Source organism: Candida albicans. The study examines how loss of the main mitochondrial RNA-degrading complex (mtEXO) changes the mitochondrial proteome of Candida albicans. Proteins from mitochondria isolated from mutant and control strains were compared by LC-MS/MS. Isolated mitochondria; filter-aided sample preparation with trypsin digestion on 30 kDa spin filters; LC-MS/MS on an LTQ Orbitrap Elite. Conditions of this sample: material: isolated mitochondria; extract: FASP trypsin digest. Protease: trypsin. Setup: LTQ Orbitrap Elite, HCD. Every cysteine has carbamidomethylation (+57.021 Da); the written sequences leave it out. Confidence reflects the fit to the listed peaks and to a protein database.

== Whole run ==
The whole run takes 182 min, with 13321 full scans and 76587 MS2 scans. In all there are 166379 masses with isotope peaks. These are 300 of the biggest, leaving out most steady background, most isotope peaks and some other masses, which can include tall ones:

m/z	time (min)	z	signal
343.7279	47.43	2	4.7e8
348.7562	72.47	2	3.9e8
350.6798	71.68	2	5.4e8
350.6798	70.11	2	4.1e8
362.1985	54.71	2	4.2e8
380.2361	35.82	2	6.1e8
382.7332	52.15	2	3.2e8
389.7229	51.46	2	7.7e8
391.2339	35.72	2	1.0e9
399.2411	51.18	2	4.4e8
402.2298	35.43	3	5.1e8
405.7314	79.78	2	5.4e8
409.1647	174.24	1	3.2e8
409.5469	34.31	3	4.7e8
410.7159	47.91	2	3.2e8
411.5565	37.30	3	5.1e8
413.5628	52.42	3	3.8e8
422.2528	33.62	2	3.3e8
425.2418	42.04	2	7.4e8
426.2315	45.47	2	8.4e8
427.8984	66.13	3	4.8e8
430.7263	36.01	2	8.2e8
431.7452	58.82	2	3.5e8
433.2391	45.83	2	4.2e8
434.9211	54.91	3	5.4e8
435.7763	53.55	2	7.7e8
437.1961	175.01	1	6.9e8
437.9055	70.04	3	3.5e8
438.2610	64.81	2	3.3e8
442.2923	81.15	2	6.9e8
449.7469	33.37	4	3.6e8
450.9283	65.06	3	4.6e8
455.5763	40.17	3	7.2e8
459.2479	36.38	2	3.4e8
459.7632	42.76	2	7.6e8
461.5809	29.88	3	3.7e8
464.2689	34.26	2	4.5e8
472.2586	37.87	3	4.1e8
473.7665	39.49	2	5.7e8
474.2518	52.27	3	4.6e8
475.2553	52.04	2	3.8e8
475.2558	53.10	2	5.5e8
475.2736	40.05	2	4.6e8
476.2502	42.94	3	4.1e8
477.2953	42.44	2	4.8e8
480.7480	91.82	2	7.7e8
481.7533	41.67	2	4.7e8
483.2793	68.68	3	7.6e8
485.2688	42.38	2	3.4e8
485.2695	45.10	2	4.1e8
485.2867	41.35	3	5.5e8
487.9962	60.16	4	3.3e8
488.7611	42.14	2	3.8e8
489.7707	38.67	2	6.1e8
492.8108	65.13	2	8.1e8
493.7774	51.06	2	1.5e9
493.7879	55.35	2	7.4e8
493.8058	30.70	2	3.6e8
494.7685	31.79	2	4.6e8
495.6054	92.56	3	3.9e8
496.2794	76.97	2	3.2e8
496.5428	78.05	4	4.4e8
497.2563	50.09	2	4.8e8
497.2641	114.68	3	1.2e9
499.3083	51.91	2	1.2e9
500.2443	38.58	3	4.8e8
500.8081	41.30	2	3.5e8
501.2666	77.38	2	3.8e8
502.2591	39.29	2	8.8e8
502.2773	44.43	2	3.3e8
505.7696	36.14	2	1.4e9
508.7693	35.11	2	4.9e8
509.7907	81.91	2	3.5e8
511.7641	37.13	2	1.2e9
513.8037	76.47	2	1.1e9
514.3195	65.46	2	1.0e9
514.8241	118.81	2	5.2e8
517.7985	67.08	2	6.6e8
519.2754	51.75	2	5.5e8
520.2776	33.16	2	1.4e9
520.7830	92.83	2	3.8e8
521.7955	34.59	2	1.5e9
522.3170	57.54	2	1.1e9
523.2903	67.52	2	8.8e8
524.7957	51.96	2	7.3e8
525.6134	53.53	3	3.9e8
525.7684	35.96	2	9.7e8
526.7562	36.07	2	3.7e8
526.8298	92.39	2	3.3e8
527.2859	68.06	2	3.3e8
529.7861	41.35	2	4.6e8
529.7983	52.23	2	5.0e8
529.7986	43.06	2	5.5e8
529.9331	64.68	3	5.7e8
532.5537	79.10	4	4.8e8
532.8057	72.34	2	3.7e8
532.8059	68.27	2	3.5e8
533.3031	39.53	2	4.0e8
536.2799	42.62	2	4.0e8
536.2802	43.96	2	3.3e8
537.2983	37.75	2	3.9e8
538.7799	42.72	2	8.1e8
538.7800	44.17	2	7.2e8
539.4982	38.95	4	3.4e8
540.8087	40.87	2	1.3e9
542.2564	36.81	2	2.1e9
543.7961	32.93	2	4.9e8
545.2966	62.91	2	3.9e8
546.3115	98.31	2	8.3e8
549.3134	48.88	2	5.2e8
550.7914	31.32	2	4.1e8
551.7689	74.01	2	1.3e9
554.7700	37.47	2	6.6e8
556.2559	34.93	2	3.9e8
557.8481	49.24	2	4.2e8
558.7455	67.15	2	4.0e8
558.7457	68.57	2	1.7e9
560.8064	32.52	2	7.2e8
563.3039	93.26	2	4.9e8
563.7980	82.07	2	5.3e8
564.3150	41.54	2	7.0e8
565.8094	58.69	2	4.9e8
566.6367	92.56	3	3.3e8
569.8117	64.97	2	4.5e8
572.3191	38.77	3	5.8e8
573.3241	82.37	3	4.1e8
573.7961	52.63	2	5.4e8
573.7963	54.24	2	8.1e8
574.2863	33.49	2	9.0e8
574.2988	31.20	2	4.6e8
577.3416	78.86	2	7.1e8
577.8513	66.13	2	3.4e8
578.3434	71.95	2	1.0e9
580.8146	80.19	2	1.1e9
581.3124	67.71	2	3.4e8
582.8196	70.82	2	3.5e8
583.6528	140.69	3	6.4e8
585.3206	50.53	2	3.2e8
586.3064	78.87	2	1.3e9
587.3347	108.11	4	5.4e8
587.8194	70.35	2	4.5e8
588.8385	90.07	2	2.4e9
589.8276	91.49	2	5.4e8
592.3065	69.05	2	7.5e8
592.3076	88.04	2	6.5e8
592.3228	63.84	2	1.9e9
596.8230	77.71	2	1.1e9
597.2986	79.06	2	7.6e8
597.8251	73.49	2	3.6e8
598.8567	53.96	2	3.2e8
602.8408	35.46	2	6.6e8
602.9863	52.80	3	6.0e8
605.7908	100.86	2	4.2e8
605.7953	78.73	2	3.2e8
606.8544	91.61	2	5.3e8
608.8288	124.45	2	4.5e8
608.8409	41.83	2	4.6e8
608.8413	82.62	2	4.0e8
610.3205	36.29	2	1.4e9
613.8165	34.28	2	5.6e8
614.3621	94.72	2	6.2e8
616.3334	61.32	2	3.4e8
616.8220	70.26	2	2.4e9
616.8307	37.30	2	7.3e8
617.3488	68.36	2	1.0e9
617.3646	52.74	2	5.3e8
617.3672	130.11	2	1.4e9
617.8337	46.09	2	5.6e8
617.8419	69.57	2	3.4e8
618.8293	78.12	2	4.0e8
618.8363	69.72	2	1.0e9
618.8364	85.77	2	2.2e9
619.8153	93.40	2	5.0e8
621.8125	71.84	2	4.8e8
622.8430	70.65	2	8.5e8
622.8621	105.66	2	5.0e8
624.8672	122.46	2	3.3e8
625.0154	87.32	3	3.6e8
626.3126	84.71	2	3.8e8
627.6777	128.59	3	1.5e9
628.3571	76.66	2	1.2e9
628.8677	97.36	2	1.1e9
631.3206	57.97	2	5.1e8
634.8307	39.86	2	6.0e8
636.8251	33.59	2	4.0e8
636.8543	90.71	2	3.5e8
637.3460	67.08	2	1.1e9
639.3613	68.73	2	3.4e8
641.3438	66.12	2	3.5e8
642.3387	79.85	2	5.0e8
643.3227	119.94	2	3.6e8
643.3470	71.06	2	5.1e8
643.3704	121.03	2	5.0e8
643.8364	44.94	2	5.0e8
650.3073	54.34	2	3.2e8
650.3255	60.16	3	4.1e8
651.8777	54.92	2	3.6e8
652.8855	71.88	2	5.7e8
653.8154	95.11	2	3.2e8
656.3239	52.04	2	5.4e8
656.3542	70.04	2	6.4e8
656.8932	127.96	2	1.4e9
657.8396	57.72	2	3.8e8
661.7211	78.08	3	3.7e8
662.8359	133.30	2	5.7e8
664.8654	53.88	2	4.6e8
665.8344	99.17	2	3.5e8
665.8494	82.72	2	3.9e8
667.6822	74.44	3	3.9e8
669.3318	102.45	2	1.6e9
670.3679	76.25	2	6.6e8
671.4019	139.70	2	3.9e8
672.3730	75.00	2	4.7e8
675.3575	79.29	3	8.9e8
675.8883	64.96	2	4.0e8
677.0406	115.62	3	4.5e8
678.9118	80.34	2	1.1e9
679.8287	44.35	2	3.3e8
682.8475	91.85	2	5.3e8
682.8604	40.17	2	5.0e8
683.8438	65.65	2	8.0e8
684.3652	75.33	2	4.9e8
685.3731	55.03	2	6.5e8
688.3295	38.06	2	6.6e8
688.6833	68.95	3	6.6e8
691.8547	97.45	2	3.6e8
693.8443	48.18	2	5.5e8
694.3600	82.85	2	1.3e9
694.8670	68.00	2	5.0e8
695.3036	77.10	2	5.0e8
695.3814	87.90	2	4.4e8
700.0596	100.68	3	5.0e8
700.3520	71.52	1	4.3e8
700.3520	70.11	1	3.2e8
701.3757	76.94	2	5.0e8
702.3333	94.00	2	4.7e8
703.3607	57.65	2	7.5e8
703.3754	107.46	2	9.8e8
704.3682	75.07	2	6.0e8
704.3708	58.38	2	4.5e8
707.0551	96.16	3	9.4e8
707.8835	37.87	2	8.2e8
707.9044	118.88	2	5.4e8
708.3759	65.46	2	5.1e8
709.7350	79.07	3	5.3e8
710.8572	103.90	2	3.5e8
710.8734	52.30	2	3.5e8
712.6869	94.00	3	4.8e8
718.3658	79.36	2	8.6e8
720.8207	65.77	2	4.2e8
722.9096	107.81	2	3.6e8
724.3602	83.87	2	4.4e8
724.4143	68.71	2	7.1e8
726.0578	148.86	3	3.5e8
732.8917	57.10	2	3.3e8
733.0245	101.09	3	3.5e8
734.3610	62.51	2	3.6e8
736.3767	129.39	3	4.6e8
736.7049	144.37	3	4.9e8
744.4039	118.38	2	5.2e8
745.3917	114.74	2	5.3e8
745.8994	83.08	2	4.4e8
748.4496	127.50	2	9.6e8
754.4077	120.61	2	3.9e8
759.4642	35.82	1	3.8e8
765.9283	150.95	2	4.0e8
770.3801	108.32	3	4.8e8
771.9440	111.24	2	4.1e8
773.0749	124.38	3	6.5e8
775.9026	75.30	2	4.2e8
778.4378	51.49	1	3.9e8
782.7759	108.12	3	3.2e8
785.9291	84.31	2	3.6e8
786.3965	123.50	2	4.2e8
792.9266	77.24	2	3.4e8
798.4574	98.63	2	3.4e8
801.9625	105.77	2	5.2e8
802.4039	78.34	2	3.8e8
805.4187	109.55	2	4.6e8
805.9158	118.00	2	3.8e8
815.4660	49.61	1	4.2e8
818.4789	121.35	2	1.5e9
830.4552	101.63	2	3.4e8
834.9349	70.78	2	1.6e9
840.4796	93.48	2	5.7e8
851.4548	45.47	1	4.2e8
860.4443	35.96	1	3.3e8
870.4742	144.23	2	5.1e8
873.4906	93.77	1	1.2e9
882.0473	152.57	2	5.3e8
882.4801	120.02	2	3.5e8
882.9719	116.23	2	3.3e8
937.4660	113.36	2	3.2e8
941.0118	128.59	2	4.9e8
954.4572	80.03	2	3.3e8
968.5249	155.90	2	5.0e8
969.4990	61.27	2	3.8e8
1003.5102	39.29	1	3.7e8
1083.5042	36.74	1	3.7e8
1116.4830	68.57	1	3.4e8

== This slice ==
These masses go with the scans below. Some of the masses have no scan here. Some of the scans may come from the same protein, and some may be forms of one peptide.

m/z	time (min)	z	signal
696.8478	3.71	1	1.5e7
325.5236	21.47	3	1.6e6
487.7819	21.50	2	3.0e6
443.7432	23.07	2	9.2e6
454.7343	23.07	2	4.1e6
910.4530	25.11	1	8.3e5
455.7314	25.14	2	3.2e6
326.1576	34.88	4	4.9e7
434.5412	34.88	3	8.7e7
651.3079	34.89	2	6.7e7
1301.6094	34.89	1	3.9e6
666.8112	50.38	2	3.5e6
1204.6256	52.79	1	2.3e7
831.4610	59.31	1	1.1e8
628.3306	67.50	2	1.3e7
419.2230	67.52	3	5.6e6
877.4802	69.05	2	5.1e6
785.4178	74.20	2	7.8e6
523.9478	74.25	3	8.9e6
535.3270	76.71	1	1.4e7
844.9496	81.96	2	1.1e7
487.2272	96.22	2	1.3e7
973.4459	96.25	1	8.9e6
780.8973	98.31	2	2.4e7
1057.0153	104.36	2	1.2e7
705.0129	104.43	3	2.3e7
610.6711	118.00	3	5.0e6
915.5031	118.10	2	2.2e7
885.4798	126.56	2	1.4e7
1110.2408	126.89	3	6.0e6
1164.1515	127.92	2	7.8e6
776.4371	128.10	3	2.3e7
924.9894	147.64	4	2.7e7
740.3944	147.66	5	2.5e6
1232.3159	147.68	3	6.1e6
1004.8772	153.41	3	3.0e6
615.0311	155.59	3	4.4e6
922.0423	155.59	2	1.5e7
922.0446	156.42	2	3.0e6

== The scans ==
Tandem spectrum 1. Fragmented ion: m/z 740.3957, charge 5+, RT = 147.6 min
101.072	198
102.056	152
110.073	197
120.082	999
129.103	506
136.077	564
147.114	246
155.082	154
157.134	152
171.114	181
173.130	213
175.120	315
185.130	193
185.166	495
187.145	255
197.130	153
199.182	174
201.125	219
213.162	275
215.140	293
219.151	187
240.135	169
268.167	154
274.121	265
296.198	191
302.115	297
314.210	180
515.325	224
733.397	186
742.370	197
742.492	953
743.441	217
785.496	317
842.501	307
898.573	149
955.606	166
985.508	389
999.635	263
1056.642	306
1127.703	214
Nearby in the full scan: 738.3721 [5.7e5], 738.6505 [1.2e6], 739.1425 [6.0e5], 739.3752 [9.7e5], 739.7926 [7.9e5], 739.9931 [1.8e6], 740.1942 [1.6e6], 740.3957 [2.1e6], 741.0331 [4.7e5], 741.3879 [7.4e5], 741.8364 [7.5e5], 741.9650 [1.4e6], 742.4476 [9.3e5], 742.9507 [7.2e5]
Fragment assignments: no assignments
Leading candidate: not identified

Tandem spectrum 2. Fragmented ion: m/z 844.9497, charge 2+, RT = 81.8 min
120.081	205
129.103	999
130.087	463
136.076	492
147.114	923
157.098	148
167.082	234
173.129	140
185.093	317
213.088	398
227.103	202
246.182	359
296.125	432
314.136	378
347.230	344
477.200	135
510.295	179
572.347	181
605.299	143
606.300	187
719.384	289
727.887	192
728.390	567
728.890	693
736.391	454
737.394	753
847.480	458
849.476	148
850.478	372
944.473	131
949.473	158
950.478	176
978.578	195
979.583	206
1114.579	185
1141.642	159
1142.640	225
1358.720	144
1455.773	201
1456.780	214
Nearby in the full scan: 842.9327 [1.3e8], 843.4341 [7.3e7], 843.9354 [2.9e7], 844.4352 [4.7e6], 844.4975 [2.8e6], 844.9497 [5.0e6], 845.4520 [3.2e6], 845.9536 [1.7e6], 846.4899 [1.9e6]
Fragment assignments: immonium F (120.081), y1-H2O (129.103), y1-NH3 (130.087), y1 (147.114), y3 (347.230), y6 (572.347), y9 (944.473), y11 (1114.579)
Leading candidate: KGLFEGIDEQGPASIK
Posterior probability: 90%

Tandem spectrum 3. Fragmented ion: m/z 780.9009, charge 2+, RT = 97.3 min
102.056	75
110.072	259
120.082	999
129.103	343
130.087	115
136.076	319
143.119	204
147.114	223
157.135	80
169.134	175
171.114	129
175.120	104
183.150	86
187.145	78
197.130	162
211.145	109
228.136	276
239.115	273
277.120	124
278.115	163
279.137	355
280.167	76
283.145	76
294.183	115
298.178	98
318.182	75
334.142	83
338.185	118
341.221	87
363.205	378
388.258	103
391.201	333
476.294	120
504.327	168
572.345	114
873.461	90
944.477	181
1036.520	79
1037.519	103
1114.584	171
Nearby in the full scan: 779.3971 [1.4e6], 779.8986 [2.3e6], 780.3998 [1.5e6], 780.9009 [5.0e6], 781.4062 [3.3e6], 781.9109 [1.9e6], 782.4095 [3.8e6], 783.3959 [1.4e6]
Relative to scan 2, this peptide measures about 128.10 Da lighter. The peaks in common include scan 2's y1, y6, y9 and y11.
Fragment assignments: immonium E (102.056), immonium F (120.082), y1-H2O (129.103), y1-NH3 (130.087), a2 (143.119), y1 (147.114), b2 (171.114), internal-QGP (283.145), b3 (318.182), internal-FEG (334.142), y6 (572.345), y9 (944.477), y11 (1114.584)
Leading candidate: GLFEGIDEQGPASIK
Posterior probability: 90%

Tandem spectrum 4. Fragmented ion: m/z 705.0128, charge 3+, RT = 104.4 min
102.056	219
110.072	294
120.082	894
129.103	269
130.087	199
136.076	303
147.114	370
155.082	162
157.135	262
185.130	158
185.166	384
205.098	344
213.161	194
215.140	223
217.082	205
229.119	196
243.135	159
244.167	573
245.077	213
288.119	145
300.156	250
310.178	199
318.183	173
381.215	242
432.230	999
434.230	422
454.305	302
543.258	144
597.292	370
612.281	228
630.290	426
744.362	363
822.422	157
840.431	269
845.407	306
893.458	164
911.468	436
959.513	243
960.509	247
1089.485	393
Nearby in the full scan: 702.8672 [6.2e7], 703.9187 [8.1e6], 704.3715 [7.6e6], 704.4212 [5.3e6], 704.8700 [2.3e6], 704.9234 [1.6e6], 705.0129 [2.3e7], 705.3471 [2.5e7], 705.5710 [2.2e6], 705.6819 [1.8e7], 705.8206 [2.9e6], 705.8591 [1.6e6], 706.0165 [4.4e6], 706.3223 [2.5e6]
Fragment assignments: a1 (102.056), immonium H (110.072), immonium F (120.082), y1-H2O (129.103), y1-NH3 (130.087), immonium Y (136.076), y1 (147.114), internal-IA-CO (157.135), internal-IA (185.130), a2 (215.140), internal-SE (217.082), internal-ID (229.119), b2 (243.135), internal-DE (245.077), internal-SEA (288.119), internal-AID (300.156), y2 (310.178), y3 (381.215), b4 (543.258), y5 (597.292), b5-H2O (612.281), b5 (630.290), y6 (744.362), b7-H2O (822.422), b7 (840.431), y7 (845.407), b8-H2O (893.458), b8 (911.468), y9 (1089.485)
Leading candidate: EIYHSPIAIDETFSEAYK
Posterior probability: 99%

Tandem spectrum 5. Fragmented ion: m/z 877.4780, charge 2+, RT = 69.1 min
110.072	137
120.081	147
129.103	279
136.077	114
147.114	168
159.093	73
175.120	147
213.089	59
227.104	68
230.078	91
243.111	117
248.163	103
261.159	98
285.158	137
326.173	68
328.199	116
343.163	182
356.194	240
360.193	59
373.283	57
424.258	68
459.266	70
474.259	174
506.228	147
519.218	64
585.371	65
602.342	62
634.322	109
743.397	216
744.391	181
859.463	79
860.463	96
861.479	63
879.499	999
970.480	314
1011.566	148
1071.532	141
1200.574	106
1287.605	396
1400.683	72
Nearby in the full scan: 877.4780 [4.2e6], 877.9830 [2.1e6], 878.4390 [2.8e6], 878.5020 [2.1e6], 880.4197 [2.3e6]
Fragment assignments: immonium H (110.072), immonium F (120.081), y1-H2O (129.103), y1 (147.114), y2 (248.163), y4 (474.259), y7 (743.397), b9 (1011.566)
Leading candidate: KADFVTLHVPATPETK
Posterior probability: 90%
Apparently also in the isolation window: IGNAISETPEGFEVHR (2+, m/z 878.44): y1 (175.120), b3 (285.158), b4 (356.194), y8 (970.480), y9 (1071.532), y10 (1200.574), y11 (1287.605), y12 (1400.683)

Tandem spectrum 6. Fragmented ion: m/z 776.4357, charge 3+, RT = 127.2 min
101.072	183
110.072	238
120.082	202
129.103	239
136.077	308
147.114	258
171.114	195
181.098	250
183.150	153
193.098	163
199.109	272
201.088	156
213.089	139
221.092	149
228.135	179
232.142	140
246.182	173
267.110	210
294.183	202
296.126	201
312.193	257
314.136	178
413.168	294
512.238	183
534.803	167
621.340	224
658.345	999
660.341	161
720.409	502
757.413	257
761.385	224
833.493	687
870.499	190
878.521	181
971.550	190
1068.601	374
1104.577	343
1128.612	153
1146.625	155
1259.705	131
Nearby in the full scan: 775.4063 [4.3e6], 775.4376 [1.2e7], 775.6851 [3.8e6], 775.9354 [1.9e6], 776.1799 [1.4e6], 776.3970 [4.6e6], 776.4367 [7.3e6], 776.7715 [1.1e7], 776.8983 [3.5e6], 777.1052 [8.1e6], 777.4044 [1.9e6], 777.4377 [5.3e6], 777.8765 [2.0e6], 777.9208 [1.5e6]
Fragment assignments: immonium Q (101.072), immonium H (110.072), y1-H2O (129.103), y1 (147.114), internal-PT-CO (171.114), internal-PT-H2O (181.098), internal-PT (199.109), internal-EA (201.088), internal-PD (213.089), y2 (246.182), internal-TLP-H2O (294.183), internal-PDT-H2O (296.126), internal-TLP (312.193), internal-PDT (314.136), internal-PEAD (413.168), internal-PEADV (512.238), y10++ (534.803), b5 (621.340), y6 (658.345), b6 (720.409), y7 (757.413), b7 (833.493), y8 (870.499), y9 (971.550), y10 (1068.601), b10-H2O (1128.612), b10 (1146.625), b11 (1259.705)
Leading candidate: LEQLHVIPDTLPTLVPEADVK
Posterior probability: 99%

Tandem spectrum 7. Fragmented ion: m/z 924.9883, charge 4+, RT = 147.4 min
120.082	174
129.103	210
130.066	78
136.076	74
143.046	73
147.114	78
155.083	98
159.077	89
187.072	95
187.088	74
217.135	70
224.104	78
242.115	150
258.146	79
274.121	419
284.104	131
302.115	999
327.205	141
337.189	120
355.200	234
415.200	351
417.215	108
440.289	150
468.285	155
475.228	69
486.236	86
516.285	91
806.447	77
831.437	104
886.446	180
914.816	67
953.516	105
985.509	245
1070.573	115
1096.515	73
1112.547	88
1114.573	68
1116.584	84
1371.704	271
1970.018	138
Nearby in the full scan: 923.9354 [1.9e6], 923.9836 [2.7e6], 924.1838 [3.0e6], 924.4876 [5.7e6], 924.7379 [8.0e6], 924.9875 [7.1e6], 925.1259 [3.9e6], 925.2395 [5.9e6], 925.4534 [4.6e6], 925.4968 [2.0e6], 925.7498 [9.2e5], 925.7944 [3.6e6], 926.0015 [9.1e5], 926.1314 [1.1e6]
Fragment assignments: immonium F (120.082), internal-PG (155.083), internal-EG-CO (159.077), internal-EG (187.072), internal-PGS-H2O (224.104), internal-PGS (242.115), internal-EK (258.146), a2 (274.121), b2-H2O (284.104), b2 (302.115), internal-VVQ (327.205), internal-EKP-H2O (337.189), internal-EKP (355.200), b3 (415.200), internal-PTFA (417.215), internal-PGSIL (468.285), y4 (475.228), b4 (486.236), internal-PTFAV (516.285), y7 (831.437), y24+++ (914.816), b9 (953.516), y17++ (985.509), y29+++ (1070.573), y17 (1970.018)
Leading candidate: DWIAPGSILPTFAVEKPPVVQVQEFDKVEGNER with an M+2 precursor
Posterior probability: 60%

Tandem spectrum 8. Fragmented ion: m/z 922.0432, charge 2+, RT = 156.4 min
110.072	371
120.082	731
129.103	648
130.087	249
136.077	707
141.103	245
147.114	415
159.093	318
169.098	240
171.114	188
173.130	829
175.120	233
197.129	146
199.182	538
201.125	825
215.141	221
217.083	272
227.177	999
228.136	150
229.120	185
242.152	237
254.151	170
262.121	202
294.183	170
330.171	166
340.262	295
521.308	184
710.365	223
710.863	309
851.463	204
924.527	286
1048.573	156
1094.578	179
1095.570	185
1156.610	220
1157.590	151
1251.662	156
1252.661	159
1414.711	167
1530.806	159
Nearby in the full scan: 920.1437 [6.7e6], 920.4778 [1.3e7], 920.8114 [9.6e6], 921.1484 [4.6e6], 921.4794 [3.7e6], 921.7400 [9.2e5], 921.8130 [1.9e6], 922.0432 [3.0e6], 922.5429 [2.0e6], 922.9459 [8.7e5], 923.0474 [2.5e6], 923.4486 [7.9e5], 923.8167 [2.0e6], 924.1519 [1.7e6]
Fragment assignments: immonium F (120.082), y1-H2O (129.103), y1-NH3 (130.087), y1 (147.114), a2 (199.182), b2 (227.177), y2 (294.183), b3 (340.262), y4 (521.308), y9 (1048.573)
Leading candidate: ILLLENVNQTAINIFK
Posterior probability: 90%

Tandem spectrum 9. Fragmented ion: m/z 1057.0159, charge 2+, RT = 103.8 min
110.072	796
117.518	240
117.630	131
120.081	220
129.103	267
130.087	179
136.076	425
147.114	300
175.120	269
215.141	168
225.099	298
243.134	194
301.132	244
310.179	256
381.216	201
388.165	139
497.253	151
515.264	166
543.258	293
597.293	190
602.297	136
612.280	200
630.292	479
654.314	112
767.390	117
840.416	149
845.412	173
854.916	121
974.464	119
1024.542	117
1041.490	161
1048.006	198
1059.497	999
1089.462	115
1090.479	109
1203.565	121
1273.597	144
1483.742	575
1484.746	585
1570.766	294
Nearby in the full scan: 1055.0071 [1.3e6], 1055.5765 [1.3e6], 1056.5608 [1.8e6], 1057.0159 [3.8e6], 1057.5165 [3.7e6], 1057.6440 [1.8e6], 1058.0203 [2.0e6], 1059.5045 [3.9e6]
Same neutral mass as scan 4, at another charge. Recurring here: that scan's b5, b7, y1, y2, y3, y5, y7 and y9.
Fragment assignments: immonium H (110.072), immonium F (120.081), y1-H2O (129.103), y1-NH3 (130.087), immonium Y (136.076), y1 (147.114), a2 (215.141), internal-HS (225.099), b2 (243.134), internal-YH (301.132), y2 (310.179), y3 (381.216), internal-YHS (388.165), a4 (515.264), b4 (543.258), y5 (597.293), a5 (602.297), b5-H2O (612.280), b5 (630.292), b7 (840.416), y7 (845.412), y8 (974.464), b9 (1024.542), p-H2O++ (1048.006), y9 (1089.462), y11 (1273.597), y13 (1483.742), y13 M+1 (1484.746), y14 (1570.766)
Leading candidate: EIYHSPIAIDETFSEAYK
Posterior probability: 99%

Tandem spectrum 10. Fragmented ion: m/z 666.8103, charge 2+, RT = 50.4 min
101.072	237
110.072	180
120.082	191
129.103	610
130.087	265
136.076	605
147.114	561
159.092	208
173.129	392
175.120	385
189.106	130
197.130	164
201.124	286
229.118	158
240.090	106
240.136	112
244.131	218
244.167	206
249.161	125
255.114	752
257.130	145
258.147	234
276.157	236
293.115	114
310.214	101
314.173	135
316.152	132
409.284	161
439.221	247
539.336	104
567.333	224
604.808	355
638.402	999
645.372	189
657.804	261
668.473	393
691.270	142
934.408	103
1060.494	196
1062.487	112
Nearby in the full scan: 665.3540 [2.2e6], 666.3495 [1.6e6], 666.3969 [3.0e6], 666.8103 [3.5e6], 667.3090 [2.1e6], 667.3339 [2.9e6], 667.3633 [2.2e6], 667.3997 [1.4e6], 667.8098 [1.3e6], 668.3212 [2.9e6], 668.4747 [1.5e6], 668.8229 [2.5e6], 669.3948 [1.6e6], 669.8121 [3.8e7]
Fragment assignments: no assignments
Leading candidate: no reliable match

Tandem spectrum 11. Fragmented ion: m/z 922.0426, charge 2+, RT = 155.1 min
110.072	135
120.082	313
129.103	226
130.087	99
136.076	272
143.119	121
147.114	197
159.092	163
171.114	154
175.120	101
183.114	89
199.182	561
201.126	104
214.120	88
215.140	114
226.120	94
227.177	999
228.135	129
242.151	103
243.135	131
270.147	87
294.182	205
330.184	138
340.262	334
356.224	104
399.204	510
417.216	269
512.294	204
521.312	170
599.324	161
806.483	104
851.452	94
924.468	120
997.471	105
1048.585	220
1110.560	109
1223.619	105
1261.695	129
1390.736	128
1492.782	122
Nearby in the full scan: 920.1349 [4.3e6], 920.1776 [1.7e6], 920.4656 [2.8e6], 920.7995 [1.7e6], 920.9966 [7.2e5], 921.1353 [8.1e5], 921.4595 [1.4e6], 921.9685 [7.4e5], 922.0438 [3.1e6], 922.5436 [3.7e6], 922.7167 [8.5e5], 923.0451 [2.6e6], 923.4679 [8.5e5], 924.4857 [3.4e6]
Same precursor as scan 8. The peaks in common include that scan's b2, b3, y1, y2, y4 and y9.
Fragment assignments: immonium F (120.082), y1-H2O (129.103), y1-NH3 (130.087), y1 (147.114), a2 (199.182), internal-NV (214.120), internal-LE-CO (215.140), b2 (227.177), internal-IN (228.135), internal-LE (243.135), y2 (294.182), b3 (340.262), y4 (521.312), y7 (806.483), y9 (1048.585), y11 (1261.695), y12 (1390.736)
Leading candidate: ILLLENVNQTAINIFK
Posterior probability: 99%

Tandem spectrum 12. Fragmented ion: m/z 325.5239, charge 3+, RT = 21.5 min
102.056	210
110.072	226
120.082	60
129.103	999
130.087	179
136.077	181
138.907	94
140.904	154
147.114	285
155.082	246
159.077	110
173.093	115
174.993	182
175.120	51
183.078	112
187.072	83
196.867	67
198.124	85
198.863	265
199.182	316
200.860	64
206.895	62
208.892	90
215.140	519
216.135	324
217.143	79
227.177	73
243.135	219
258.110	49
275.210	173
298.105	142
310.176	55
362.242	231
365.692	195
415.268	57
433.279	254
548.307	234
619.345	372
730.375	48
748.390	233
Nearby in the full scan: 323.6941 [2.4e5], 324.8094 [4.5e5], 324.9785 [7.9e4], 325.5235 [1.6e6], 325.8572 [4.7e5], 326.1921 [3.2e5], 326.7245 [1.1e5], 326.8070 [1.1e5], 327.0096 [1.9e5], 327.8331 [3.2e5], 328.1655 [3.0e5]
Fragment assignments: immonium E (102.056), y1-H2O (129.103), y1-NH3 (130.087), y1 (147.114), a2 (199.182), y4++ (217.143), b2 (227.177), internal-ADA (258.110), y2 (275.210), y6++ (310.176), y3 (362.242), y7-H2O++ (365.692), y4-H2O (415.268), y4 (433.279), y5 (548.307), y6 (619.345), y7-H2O (730.375), y7 (748.390)
Leading candidate: ILEADASKK
Posterior probability: 99%

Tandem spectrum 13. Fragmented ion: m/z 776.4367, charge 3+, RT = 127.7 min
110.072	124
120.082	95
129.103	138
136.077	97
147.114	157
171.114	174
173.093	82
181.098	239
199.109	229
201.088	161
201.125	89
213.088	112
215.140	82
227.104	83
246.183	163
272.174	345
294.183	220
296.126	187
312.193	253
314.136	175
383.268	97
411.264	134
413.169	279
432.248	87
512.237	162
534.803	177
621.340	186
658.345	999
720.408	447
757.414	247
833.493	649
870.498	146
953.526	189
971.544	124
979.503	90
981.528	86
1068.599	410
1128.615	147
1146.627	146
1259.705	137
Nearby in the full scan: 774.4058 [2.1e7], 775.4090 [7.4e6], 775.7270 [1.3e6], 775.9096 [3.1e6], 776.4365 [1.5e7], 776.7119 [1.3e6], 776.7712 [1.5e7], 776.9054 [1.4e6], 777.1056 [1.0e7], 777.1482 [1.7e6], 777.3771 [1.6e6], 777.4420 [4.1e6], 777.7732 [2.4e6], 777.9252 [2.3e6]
Same precursor as scan 6. Shared peaks include scan 6's y1, y2, y6, y7, y8, y9, y10 and y10++.
Fragment assignments: immonium H (110.072), y1-H2O (129.103), y1 (147.114), internal-PT-CO (171.114), internal-EA-CO (173.093), internal-PT-H2O (181.098), internal-PT (199.109), internal-EA (201.088), internal-PD (213.088), a2 (215.140), internal-PE (227.104), y2 (246.183), internal-TLP-H2O (294.183), internal-PDT-H2O (296.126), internal-TLP (312.193), internal-PDT (314.136), internal-PTLV (411.264), internal-PEAD (413.169), y4 (432.248), internal-PEADV (512.237), y10++ (534.803), b5 (621.340), y6 (658.345), b6 (720.408), y7 (757.414), b7 (833.493), y8 (870.498), y9 (971.544), y10 (1068.599), b10-H2O (1128.615), b10 (1146.627), b11 (1259.705)
Leading candidate: LEQLHVIPDTLPTLVPEADVK
Posterior probability: 99%

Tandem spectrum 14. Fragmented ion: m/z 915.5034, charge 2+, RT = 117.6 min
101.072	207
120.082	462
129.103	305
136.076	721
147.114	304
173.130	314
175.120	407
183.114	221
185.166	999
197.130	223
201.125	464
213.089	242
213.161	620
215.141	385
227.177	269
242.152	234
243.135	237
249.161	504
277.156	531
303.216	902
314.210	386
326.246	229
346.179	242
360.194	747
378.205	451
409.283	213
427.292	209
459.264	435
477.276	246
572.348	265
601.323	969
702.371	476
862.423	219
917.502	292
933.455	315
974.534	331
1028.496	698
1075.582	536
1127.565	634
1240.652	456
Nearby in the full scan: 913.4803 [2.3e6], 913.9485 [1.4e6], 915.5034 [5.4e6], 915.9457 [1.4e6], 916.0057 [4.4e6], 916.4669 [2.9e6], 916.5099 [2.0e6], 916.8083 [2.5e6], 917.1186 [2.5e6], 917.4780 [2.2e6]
Fragment assignments: y1-H2O (129.103), immonium Y (136.076), y1 (147.114), internal-TV-CO (173.130), internal-TV-H2O (183.114), internal-VL-CO (185.166), internal-TV (201.125), internal-PD (213.089), internal-VL (213.161), internal-LE-CO (215.141), internal-LL (227.177), internal-LE (243.135), a2 (249.161), b2 (277.156), internal-TVL (314.210), internal-VLL (326.246), b3-H2O (360.194), b3 (378.205), internal-TVLL (427.292), b4-H2O (459.264), b4 (477.276), b5-H2O (572.348), y5 (601.323), y6 (702.371), y9 (1028.496), y10 (1127.565), y11 (1240.652)
Leading candidate: LYTVLLVNPDTPDLEK
Posterior probability: 99%

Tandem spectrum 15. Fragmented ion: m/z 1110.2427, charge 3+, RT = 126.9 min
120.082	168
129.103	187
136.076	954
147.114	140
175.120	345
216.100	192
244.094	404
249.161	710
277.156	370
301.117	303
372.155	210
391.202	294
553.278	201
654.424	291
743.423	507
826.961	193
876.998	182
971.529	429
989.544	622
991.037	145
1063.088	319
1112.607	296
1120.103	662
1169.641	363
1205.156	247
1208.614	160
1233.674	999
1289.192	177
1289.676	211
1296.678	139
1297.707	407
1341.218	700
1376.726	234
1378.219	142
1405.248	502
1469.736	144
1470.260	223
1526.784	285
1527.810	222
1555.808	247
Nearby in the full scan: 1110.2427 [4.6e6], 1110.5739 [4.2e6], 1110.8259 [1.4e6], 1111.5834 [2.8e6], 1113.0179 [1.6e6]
Fragment assignments: immonium F (120.082), immonium Y (136.076), y1 (175.120), internal-SQ (216.100), internal-NE (244.094), a2 (249.161), b2 (277.156), internal-NEG (301.117), internal-DQQ (372.155), b3 (391.202), y6 (743.423), y14++ (826.961), y8 (971.529), y17++ (989.544), y18++ (1063.088), y19++ (1120.103), y20++ (1169.641), y21++ (1205.156), y22++ (1233.674), y23-NH3++ (1289.192), y11 (1296.678), y23++ (1297.707), y24++ (1341.218), y25++ (1376.726), y26++ (1405.248), y27++ (1469.736), y28++ (1526.784)
Leading candidate: YINEGASQGAVNFPEVSLRPLDLDQQNVVR
Posterior probability: 99%

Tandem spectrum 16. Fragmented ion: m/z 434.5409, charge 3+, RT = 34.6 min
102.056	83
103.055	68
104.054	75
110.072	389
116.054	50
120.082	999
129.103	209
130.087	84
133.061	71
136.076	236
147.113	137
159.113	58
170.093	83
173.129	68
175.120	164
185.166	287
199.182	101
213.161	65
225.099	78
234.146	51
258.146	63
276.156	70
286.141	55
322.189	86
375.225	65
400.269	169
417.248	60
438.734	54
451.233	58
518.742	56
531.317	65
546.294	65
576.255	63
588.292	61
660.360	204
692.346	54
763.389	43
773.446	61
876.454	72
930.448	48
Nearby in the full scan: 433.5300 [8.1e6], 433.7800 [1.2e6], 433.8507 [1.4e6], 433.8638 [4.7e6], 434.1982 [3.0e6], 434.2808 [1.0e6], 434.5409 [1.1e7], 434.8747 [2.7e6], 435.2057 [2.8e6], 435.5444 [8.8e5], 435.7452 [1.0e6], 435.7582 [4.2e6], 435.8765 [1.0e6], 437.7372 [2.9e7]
Fragment assignments: immonium E (102.056), immonium H (110.072), immonium F (120.082), y1 (175.120), y2 (322.189), y3 (451.233), y4 (588.292), y7 (930.448)
Leading candidate: FSHNVEHEFR
Posterior probability: 99%

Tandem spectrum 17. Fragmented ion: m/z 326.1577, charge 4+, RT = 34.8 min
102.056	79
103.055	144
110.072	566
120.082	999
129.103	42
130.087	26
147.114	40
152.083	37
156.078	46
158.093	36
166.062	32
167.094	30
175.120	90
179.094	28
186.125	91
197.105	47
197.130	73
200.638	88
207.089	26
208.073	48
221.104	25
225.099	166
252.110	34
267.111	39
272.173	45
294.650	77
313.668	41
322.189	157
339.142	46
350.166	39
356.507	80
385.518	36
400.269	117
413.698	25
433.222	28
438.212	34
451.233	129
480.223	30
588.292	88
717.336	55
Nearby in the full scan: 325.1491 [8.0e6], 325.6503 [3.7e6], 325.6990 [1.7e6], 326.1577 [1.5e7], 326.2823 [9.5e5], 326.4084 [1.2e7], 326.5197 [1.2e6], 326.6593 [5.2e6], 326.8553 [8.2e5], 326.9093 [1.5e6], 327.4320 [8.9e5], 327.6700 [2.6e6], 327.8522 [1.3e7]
Same neutral mass as scan 16, in a different charge state and at about the same time. Recurring here: that scan's y1, y2, y3 and y4.
Fragment assignments: immonium E (102.056), immonium H (110.072), immonium F (120.082), y1-NH3 (158.093), y1 (175.120), internal-SH-CO (197.105), internal-SH-H2O (207.089), internal-SH (225.099), internal-HN (252.110), internal-EH (267.111), y4++ (294.650), y2 (322.189), internal-SHN (339.142), y5-H2O++ (350.166), y8+++ (356.507), y9+++ (385.518), y3-H2O (433.222), internal-SHNV (438.212), y3 (451.233), internal-HNVE (480.223), y4 (588.292), y5 (717.336)
Leading candidate: FSHNVEHEFR
Posterior probability: 99%

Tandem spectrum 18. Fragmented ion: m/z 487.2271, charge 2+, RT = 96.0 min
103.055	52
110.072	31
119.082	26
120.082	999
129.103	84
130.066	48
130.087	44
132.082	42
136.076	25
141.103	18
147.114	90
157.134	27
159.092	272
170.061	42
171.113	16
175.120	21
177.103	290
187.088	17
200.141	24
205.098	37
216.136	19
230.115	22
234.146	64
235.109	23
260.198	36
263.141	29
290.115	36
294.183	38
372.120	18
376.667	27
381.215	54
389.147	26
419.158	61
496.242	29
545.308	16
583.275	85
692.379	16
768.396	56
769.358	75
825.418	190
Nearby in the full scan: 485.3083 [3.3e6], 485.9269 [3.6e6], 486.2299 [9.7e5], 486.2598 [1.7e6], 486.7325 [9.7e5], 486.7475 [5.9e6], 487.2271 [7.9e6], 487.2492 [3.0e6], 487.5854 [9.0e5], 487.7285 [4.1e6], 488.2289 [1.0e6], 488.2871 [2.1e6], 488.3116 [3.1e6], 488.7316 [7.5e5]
Fragment assignments: immonium F (120.082), y1-H2O (129.103), y1-NH3 (130.087), y1 (147.114), immonium W (159.092), a2 (177.103), b2-H2O (187.088), b2 (205.098), y2-H2O (216.136), y2 (234.146), internal-FS (235.109), y6-NH3++ (376.667), y3 (381.215), internal-WSD (389.147), y4 (496.242), y5 (583.275), y6 (769.358)
Leading candidate: GFWSDFSK
Posterior probability: 99%

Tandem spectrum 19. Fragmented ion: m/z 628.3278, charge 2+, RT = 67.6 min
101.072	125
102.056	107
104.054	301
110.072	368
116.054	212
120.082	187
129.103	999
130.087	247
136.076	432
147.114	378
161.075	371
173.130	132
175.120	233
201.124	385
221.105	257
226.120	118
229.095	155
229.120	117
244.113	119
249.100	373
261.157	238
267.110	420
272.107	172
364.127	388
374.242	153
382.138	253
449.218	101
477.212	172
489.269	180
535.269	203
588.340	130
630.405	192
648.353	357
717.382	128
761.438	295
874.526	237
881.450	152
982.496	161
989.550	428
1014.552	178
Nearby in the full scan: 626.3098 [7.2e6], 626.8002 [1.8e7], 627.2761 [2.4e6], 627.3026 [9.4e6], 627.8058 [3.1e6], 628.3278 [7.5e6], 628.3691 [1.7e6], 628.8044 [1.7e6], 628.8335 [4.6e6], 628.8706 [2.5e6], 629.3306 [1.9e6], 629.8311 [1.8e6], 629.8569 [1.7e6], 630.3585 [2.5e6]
Fragment assignments: immonium Q (101.072), a1 (102.056), immonium M (104.054), immonium H (110.072), y1 (175.120), internal-DL-CO (201.124), internal-DL (229.120), b2-H2O (249.100), b2 (267.110), b3-H2O (364.127), b3 (382.138), b4-H2O (477.212), y4 (535.269), y5 (648.353), y6 (761.438), y7 (874.526), y8 (989.550)
Leading candidate: EHDLLLTMQR
Posterior probability: 99%

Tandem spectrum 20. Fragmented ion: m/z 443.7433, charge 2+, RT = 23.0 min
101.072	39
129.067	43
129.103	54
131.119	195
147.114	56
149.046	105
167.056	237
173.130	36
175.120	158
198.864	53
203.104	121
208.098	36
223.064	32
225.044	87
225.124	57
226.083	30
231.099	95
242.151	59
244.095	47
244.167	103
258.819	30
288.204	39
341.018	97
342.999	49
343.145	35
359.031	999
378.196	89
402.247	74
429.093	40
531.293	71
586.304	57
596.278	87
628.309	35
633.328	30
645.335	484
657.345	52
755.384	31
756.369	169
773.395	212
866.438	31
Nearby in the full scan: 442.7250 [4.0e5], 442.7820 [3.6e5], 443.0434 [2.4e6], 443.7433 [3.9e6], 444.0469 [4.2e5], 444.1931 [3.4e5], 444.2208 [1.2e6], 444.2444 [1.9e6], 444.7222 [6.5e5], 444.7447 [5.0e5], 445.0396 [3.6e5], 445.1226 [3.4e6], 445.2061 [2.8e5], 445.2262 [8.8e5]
Fragment assignments: immonium Q (101.072), y1 (175.120), b2-NH3 (225.124), b2 (242.151), y2 (288.204), y6-H2O++ (378.196), y3 (402.247), y4 (531.293), y5-NH3 (628.309), y5 (645.335), y6-H2O (755.384), y6-NH3 (756.369), y6 (773.395)
Leading candidate: IQNENIR
Posterior probability: 99%

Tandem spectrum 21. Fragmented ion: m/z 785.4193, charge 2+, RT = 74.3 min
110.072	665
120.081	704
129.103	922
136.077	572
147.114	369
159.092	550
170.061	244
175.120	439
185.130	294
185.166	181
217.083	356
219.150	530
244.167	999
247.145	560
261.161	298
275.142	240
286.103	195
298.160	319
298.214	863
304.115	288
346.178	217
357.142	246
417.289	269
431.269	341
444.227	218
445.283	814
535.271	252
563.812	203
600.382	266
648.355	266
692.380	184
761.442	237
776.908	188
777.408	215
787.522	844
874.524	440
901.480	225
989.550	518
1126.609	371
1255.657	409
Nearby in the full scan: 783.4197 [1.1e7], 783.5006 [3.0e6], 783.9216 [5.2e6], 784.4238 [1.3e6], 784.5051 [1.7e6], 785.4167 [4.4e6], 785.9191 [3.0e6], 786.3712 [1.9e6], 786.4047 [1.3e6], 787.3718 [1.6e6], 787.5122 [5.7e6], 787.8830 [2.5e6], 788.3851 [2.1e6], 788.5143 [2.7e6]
Relative to scan 19, this peptide measures about 314.18 Da heavier. Shared peaks include scan 19's y1, y4, y5, y6, y7 and y8.
Fragment assignments: immonium H (110.072), immonium W (159.092), y1 (175.120), b2-NH3 (298.160), b3 (444.227), y4 (535.271), y9++ (563.812), y5 (648.355), y11++ (692.380), y6 (761.442), p-NH3++ (776.908), p-NH3++ M+1 (777.408), y7 (874.524), y8 (989.550), y9 (1126.609), y10 (1255.657)
Leading candidate: WKEHDLLLTMQR
Posterior probability: 99%

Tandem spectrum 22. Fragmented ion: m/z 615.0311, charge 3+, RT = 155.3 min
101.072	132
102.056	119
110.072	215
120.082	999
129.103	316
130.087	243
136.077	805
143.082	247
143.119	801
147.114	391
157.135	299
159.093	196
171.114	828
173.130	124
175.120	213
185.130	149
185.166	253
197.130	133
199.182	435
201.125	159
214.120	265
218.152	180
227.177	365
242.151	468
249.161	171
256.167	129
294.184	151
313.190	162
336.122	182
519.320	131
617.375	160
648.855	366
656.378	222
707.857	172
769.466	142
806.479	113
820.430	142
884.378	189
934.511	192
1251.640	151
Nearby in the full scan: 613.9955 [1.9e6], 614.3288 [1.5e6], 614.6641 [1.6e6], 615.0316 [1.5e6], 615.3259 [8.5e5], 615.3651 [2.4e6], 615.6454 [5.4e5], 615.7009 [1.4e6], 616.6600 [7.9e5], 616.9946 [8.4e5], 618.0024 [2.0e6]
The same neutral mass as scan 8, at another charge. The peaks in common include that scan's b2, y1 and y2.
Fragment assignments: immonium Q (101.072), immonium E (102.056), immonium F (120.082), y1-H2O (129.103), y1-NH3 (130.087), y1 (147.114), a2 (199.182), b2 (227.177), y2 (294.184), y5-NH3 (617.375), y7 (806.479)
Leading candidate: ILLLENVNQTAINIFK
Posterior probability: 90%

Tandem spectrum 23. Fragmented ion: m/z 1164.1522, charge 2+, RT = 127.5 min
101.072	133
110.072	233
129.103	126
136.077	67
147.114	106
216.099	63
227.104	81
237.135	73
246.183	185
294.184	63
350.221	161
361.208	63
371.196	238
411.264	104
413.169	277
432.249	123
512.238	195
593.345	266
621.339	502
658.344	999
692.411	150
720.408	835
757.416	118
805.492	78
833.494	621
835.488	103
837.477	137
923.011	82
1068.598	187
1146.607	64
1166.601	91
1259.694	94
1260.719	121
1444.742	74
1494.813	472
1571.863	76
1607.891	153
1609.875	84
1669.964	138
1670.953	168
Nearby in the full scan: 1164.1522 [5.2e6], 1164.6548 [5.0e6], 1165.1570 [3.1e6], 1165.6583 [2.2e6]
The same neutral mass as scan 13, at another charge and at about the same time. Recurring here: that scan's b7, b11, y1, y2, y4, y6, y7 and y10.
Fragment assignments: immonium Q (101.072), immonium H (110.072), y1-H2O (129.103), y1 (147.114), internal-PE (227.104), internal-HV (237.135), y2 (246.183), internal-LHV (350.221), y3 (361.208), b3 (371.196), internal-PTLV (411.264), internal-PEAD (413.169), y4 (432.249), internal-PEADV (512.238), a5 (593.345), b5 (621.339), y6 (658.344), a6 (692.411), b6 (720.408), y7 (757.416), b7 (833.494), b15++ (835.488), y10 (1068.598), b11 (1259.694), y14 (1494.813), y15 (1607.891), b15 (1669.964)
Leading candidate: LEQLHVIPDTLPTLVPEADVK
Posterior probability: 99%

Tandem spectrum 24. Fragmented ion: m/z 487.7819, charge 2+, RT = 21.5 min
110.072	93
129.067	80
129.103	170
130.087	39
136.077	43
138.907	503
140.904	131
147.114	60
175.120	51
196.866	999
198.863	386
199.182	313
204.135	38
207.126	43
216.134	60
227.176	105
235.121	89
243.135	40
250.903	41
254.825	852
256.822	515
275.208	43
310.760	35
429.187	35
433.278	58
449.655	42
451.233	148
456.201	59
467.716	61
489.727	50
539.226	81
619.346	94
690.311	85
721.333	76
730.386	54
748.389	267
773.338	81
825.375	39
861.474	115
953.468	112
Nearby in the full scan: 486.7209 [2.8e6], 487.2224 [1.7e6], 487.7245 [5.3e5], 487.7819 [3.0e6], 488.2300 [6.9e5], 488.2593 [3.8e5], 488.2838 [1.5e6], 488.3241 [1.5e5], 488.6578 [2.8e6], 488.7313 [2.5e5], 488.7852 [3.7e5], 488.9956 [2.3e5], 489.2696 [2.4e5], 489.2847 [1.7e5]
Same neutral mass as scan 12, in a different charge state and at about the same time. The peaks in common include that scan's b2, y1, y2, y4, y6 and y7.
Fragment assignments: y1-H2O (129.103), y1-NH3 (130.087), y1 (147.114), a2 (199.182), b2 (227.176), y2 (275.208), y4 (433.278), y6 (619.346), y7 (748.389), y8 (861.474)
Leading candidate: ILEADASKK
Posterior probability: 99%

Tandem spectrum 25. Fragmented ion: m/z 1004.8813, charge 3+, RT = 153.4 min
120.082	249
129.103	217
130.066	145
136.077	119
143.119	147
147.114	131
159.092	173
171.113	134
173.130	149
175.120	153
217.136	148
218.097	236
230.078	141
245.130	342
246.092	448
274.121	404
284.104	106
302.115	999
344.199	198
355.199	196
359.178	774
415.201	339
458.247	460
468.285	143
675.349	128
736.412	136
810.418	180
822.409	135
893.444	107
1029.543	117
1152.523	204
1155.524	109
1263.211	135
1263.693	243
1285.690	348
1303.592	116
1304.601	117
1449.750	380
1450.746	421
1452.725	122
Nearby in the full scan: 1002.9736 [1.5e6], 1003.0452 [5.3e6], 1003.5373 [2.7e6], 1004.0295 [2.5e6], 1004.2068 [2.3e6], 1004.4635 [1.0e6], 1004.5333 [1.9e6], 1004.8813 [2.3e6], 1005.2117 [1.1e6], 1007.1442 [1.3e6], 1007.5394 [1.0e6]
Fragment assignments: immonium F (120.082), y1-H2O (129.103), y1 (147.114), immonium W (159.092), a2 (274.121), b2-H2O (284.104), b2 (302.115), internal-EKP (355.199), b3 (415.201), internal-PGSIL (468.285), y7 (893.444), y11 (1285.690)
Leading candidate: DWIAPGSILPTFAVEKPPVVQVQEFDK with an M+2 precursor
Posterior probability: 90%

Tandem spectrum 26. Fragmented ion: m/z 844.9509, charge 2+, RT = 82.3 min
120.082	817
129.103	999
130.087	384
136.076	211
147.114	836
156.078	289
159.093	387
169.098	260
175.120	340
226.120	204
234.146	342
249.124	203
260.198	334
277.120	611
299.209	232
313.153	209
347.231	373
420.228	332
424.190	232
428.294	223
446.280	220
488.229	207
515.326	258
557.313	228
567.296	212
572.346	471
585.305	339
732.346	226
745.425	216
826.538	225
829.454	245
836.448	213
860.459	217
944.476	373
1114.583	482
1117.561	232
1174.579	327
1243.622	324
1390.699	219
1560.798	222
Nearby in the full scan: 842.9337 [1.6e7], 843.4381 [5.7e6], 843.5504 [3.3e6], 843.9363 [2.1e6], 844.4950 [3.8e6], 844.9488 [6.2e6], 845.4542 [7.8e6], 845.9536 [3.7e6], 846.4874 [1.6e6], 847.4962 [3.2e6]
Same precursor as scan 2. Recurring here: scan 2's y1, y3, y6, y9 and y11.
Fragment assignments: immonium F (120.082), y1-H2O (129.103), y1-NH3 (130.087), y1 (147.114), b2-NH3 (169.098), internal-GPA (226.120), internal-FE-CO (249.124), y2 (260.198), internal-FE (277.120), b3 (299.209), internal-GPAS (313.153), y3 (347.231), b4 (446.280), y5 (515.326), b5-H2O (557.313), y6 (572.346), b7 (745.425), y8 (829.454), p-NH3++ (836.448), b8 (860.459), y9 (944.476), y11 (1114.583), b10 (1117.561), b11 (1174.579), y12 (1243.622), y13 (1390.699), y15 (1560.798)
Leading candidate: KGLFEGIDEQGPASIK
Posterior probability: 99%

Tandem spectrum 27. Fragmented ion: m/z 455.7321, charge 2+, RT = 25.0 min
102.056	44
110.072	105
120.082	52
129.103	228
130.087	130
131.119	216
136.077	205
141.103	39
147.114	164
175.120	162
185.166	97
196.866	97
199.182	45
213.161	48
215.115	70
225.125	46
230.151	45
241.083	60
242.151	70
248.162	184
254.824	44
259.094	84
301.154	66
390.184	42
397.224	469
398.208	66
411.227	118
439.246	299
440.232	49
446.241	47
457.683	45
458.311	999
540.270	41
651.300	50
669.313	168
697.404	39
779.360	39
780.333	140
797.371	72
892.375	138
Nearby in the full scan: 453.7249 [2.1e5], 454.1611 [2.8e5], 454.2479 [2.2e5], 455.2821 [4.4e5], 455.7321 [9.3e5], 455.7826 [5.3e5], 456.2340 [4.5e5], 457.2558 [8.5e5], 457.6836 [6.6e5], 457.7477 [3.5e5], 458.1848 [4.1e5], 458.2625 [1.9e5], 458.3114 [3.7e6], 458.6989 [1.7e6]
Fragment assignments: immonium E (102.056), y1-H2O (129.103), y1-NH3 (130.087), immonium Y (136.077), y1 (147.114), b2-NH3 (225.125), y2-H2O (230.151), b2 (242.151), y2 (248.162), y6-H2O++ (390.184), y3 (411.227), y4 (540.270), y5-H2O (651.300), y5 (669.313), y6-H2O (779.360), y6 (797.371)
Leading candidate: LQEEYTK
Posterior probability: 99%

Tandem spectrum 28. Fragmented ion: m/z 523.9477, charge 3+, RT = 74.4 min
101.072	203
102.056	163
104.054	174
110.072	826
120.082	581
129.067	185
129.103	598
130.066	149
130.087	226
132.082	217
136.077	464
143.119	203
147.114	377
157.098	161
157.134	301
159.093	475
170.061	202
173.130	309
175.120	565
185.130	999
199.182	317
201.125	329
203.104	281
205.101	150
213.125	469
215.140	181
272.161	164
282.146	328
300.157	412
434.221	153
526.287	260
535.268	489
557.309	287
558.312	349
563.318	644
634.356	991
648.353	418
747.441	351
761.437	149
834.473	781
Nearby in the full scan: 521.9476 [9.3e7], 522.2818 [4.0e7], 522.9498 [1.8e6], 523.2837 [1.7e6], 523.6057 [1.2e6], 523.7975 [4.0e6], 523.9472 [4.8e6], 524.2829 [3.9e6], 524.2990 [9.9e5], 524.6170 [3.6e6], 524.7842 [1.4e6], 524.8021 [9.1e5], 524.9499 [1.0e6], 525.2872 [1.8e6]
The same neutral mass as scan 21, in a different charge state and at about the same time. Shared peaks include that scan's y1, y4, y5 and y6.
Fragment assignments: immonium Q (101.072), immonium E (102.056), immonium M (104.054), immonium H (110.072), immonium W (159.093), y1 (175.120), y3 (434.221), y4 (535.268), y5 (648.353), y6 (761.437)
Leading candidate: WKEHDLLLTMQR
Posterior probability: 90%

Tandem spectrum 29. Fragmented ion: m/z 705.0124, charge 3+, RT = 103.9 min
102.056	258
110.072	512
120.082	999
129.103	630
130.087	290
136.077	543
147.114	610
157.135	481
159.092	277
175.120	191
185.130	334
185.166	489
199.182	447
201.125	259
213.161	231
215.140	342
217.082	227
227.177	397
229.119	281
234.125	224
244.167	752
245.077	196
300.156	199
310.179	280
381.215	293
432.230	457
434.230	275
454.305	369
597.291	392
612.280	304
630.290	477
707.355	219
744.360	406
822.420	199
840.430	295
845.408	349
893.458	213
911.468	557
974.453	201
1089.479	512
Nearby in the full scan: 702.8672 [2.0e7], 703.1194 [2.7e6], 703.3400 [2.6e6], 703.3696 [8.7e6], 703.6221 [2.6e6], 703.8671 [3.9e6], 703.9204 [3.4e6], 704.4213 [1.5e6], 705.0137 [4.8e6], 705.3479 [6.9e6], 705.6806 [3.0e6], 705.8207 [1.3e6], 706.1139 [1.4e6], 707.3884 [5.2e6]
The same precursor as scan 4. The peaks in common include scan 4's b8, y1, y2, y3, y5, y6, y7 and y9.
Fragment assignments: a1 (102.056), immonium H (110.072), immonium F (120.082), y1-H2O (129.103), y1-NH3 (130.087), immonium Y (136.077), y1 (147.114), internal-IA-CO (157.135), internal-IA (185.130), internal-ID-CO (201.125), a2 (215.140), internal-SE (217.082), internal-ID (229.119), internal-DE (245.077), internal-AID (300.156), y2 (310.179), y3 (381.215), y5 (597.291), b5-H2O (612.280), b5 (630.290), y6 (744.360), b7-H2O (822.420), b7 (840.430), y7 (845.408), b8-H2O (893.458), b8 (911.468), y8 (974.453), y9 (1089.479)
Leading candidate: EIYHSPIAIDETFSEAYK
Posterior probability: 99%

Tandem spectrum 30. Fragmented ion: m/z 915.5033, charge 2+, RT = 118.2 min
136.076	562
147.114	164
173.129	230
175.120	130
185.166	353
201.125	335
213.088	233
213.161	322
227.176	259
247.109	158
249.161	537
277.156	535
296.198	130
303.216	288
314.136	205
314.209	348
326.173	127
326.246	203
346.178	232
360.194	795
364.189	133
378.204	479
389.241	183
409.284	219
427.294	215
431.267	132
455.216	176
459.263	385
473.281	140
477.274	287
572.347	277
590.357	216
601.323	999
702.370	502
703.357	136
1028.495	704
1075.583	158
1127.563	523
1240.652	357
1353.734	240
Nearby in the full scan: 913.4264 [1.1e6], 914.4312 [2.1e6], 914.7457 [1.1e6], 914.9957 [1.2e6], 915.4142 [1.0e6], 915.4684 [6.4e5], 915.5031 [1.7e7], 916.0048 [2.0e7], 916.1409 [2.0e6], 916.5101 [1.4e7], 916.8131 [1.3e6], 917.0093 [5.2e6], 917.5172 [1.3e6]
The same precursor as scan 14. Shared peaks include scan 14's b3, b4, y1, y5, y6, y9, y10 and y11.
Fragment assignments: immonium Y (136.076), y1 (147.114), internal-TV-CO (173.129), internal-VL-CO (185.166), internal-TV (201.125), internal-PD (213.088), internal-VL (213.161), internal-LL (227.176), a2 (249.161), b2 (277.156), internal-TVL-H2O (296.198), internal-PDT (314.136), internal-TVL (314.209), internal-PDL (326.173), internal-VLL (326.246), internal-YTV-H2O (346.178), b3-H2O (360.194), internal-YTV (364.189), b3 (378.204), y3 (389.241), internal-TVLL (427.294), internal-PDLE (455.216), b4-H2O (459.263), b4 (477.274), b5-H2O (572.347), b5 (590.357), y5 (601.323), y6 (702.370), y9 (1028.495), y10 (1127.563), y11 (1240.652), y12 (1353.734)
Leading candidate: LYTVLLVNPDTPDLEK
Posterior probability: 99%

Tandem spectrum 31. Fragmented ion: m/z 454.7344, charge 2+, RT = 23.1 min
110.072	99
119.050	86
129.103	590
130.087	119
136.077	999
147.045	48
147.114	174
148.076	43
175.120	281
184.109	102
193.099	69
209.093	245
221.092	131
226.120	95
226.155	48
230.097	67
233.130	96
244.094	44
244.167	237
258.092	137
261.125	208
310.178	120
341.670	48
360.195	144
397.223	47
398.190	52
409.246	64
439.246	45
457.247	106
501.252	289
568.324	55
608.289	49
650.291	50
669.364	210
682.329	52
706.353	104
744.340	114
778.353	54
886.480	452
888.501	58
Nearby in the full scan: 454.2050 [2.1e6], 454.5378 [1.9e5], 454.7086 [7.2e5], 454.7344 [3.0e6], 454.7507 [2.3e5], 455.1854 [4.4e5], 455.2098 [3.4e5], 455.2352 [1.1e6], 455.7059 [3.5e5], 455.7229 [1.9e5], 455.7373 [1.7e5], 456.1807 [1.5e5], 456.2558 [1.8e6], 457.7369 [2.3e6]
Fragment assignments: y1 (175.120), y6++ (398.190), y5-NH3 (650.291), y6-NH3 (778.353)
Leading candidate: IQNENIR with a sodium ion in place of a proton (+21.982 Da) (unlocalised)
Posterior probability: 40%

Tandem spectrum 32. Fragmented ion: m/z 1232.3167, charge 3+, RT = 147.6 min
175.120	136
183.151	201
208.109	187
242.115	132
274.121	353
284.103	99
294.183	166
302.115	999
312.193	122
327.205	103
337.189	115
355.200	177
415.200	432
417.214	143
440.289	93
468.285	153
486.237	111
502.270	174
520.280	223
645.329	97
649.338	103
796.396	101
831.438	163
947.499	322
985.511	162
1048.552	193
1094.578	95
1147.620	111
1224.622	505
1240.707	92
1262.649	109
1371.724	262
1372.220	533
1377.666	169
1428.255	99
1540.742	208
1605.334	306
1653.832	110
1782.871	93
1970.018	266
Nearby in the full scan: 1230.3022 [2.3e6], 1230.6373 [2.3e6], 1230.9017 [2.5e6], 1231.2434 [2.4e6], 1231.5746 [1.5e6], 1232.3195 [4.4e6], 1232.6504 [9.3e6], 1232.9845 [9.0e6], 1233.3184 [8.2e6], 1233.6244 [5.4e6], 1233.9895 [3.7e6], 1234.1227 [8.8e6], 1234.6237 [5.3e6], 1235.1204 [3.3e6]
Fragment assignments: y1 (175.120), internal-PGS (242.115), a2 (274.121), b2-H2O (284.103), internal-PPV (294.183), b2 (302.115), internal-LPT (312.193), internal-VVQ (327.205), internal-EKP-H2O (337.189), internal-EKP (355.200), b3 (415.200), internal-PTFA (417.214), internal-PGSIL (468.285), b4 (486.237), internal-PTFAVE (645.329), y7 (831.438), y17++ (985.511), y24++ (1371.724), y24++ M+1 (1372.220), y25++ (1428.255), y17 (1970.018)
Leading candidate: DWIAPGSILPTFAVEKPPVVQVQEFDKVEGNER
Posterior probability: 90%

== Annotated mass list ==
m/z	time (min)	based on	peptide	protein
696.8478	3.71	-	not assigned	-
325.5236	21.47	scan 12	ILEADASKK	Large ribosomal subunit protein mL38 (Q5AHD3)
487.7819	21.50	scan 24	ILEADASKK	Large ribosomal subunit protein mL38 (Q5AHD3)
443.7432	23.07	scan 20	IQNENIR	Large ribosomal subunit protein mL38 (Q5AHD3)
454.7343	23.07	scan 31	IQNENIR, carrying a sodium ion in place of a proton (+21.982 Da) at an undetermined site (only a guess)	Large ribosomal subunit protein mL38 (Q5AHD3), if the peptide is right
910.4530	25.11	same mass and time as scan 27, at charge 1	LQEEYTK	Large ribosomal subunit protein mL38 (Q5AHD3)
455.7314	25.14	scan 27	LQEEYTK	Large ribosomal subunit protein mL38 (Q5AHD3)
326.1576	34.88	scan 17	FSHNVEHEFR	Large ribosomal subunit protein mL38 (Q5AHD3)
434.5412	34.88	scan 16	FSHNVEHEFR	Large ribosomal subunit protein mL38 (Q5AHD3)
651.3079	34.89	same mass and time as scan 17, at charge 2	FSHNVEHEFR	Large ribosomal subunit protein mL38 (Q5AHD3)
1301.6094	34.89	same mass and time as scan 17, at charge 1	FSHNVEHEFR	Large ribosomal subunit protein mL38 (Q5AHD3)
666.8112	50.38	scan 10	not assigned	-
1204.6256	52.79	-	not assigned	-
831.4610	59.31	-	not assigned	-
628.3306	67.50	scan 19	EHDLLLTMQR	Large ribosomal subunit protein mL38 (Q5AHD3)
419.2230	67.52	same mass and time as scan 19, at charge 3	EHDLLLTMQR	Large ribosomal subunit protein mL38 (Q5AHD3)
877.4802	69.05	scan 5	KADFVTLHVPATPETK	SER33
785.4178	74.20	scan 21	WKEHDLLLTMQR	Large ribosomal subunit protein mL38 (Q5AHD3)
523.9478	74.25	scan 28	WKEHDLLLTMQR	Large ribosomal subunit protein mL38 (Q5AHD3)
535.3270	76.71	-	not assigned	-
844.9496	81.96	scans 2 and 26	KGLFEGIDEQGPASIK	Large ribosomal subunit protein mL38 (Q5AHD3)
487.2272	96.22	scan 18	GFWSDFSK	Large ribosomal subunit protein mL38 (Q5AHD3)
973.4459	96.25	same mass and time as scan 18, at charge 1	GFWSDFSK	Large ribosomal subunit protein mL38 (Q5AHD3)
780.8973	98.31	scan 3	GLFEGIDEQGPASIK	Large ribosomal subunit protein mL38 (Q5AHD3)
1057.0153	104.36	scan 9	EIYHSPIAIDETFSEAYK	Large ribosomal subunit protein mL38 (Q5AHD3)
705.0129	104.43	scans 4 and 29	EIYHSPIAIDETFSEAYK	Large ribosomal subunit protein mL38 (Q5AHD3)
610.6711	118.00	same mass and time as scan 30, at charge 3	LYTVLLVNPDTPDLEK	Large ribosomal subunit protein mL38 (Q5AHD3)
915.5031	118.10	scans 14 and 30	LYTVLLVNPDTPDLEK	Large ribosomal subunit protein mL38 (Q5AHD3)
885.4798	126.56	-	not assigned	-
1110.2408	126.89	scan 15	YINEGASQGAVNFPEVSLRPLDLDQQNVVR	SER33
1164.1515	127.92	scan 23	LEQLHVIPDTLPTLVPEADVK	Large ribosomal subunit protein mL38 (Q5AHD3)
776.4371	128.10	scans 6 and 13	LEQLHVIPDTLPTLVPEADVK	Large ribosomal subunit protein mL38 (Q5AHD3)
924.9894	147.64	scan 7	DWIAPGSILPTFAVEKPPVVQVQEFDKVEGNER with an M+2 precursor (uncertain)	Large ribosomal subunit protein mL38 (Q5AHD3), if the peptide is right
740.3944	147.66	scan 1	not assigned	-
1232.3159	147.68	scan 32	DWIAPGSILPTFAVEKPPVVQVQEFDKVEGNER	Large ribosomal subunit protein mL38 (Q5AHD3)
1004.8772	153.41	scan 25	DWIAPGSILPTFAVEKPPVVQVQEFDK with an M+2 precursor	Large ribosomal subunit protein mL38 (Q5AHD3)
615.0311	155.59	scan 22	ILLLENVNQTAINIFK	SER33
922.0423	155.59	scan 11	ILLLENVNQTAINIFK	SER33
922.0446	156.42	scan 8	ILLLENVNQTAINIFK	SER33

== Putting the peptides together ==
- Scans 2, 3, 4, 6, 9, 12, 13, 14, 16, 17, 18, 19, 20, 21, 23, 24, 25, 26, 27, 28, 29, 30 and 32: 14 peptides of Large ribosomal subunit protein mL38 (CAALFM_C203560CA, Q5AHD3). These scans cover residues 20-27, 34-56, 62-88, 95-101, 158-190 and 193-251 of its 378 residues. Scans 7 and 31 may belong here too.
- Scans 5, 8, 11, 15 and 22: 3 peptides of 2-oxoglutarate reductase (SER33, Q5A3K7). These scans cover residues 55-70, 244-259 and 364-393 of its 463 residues.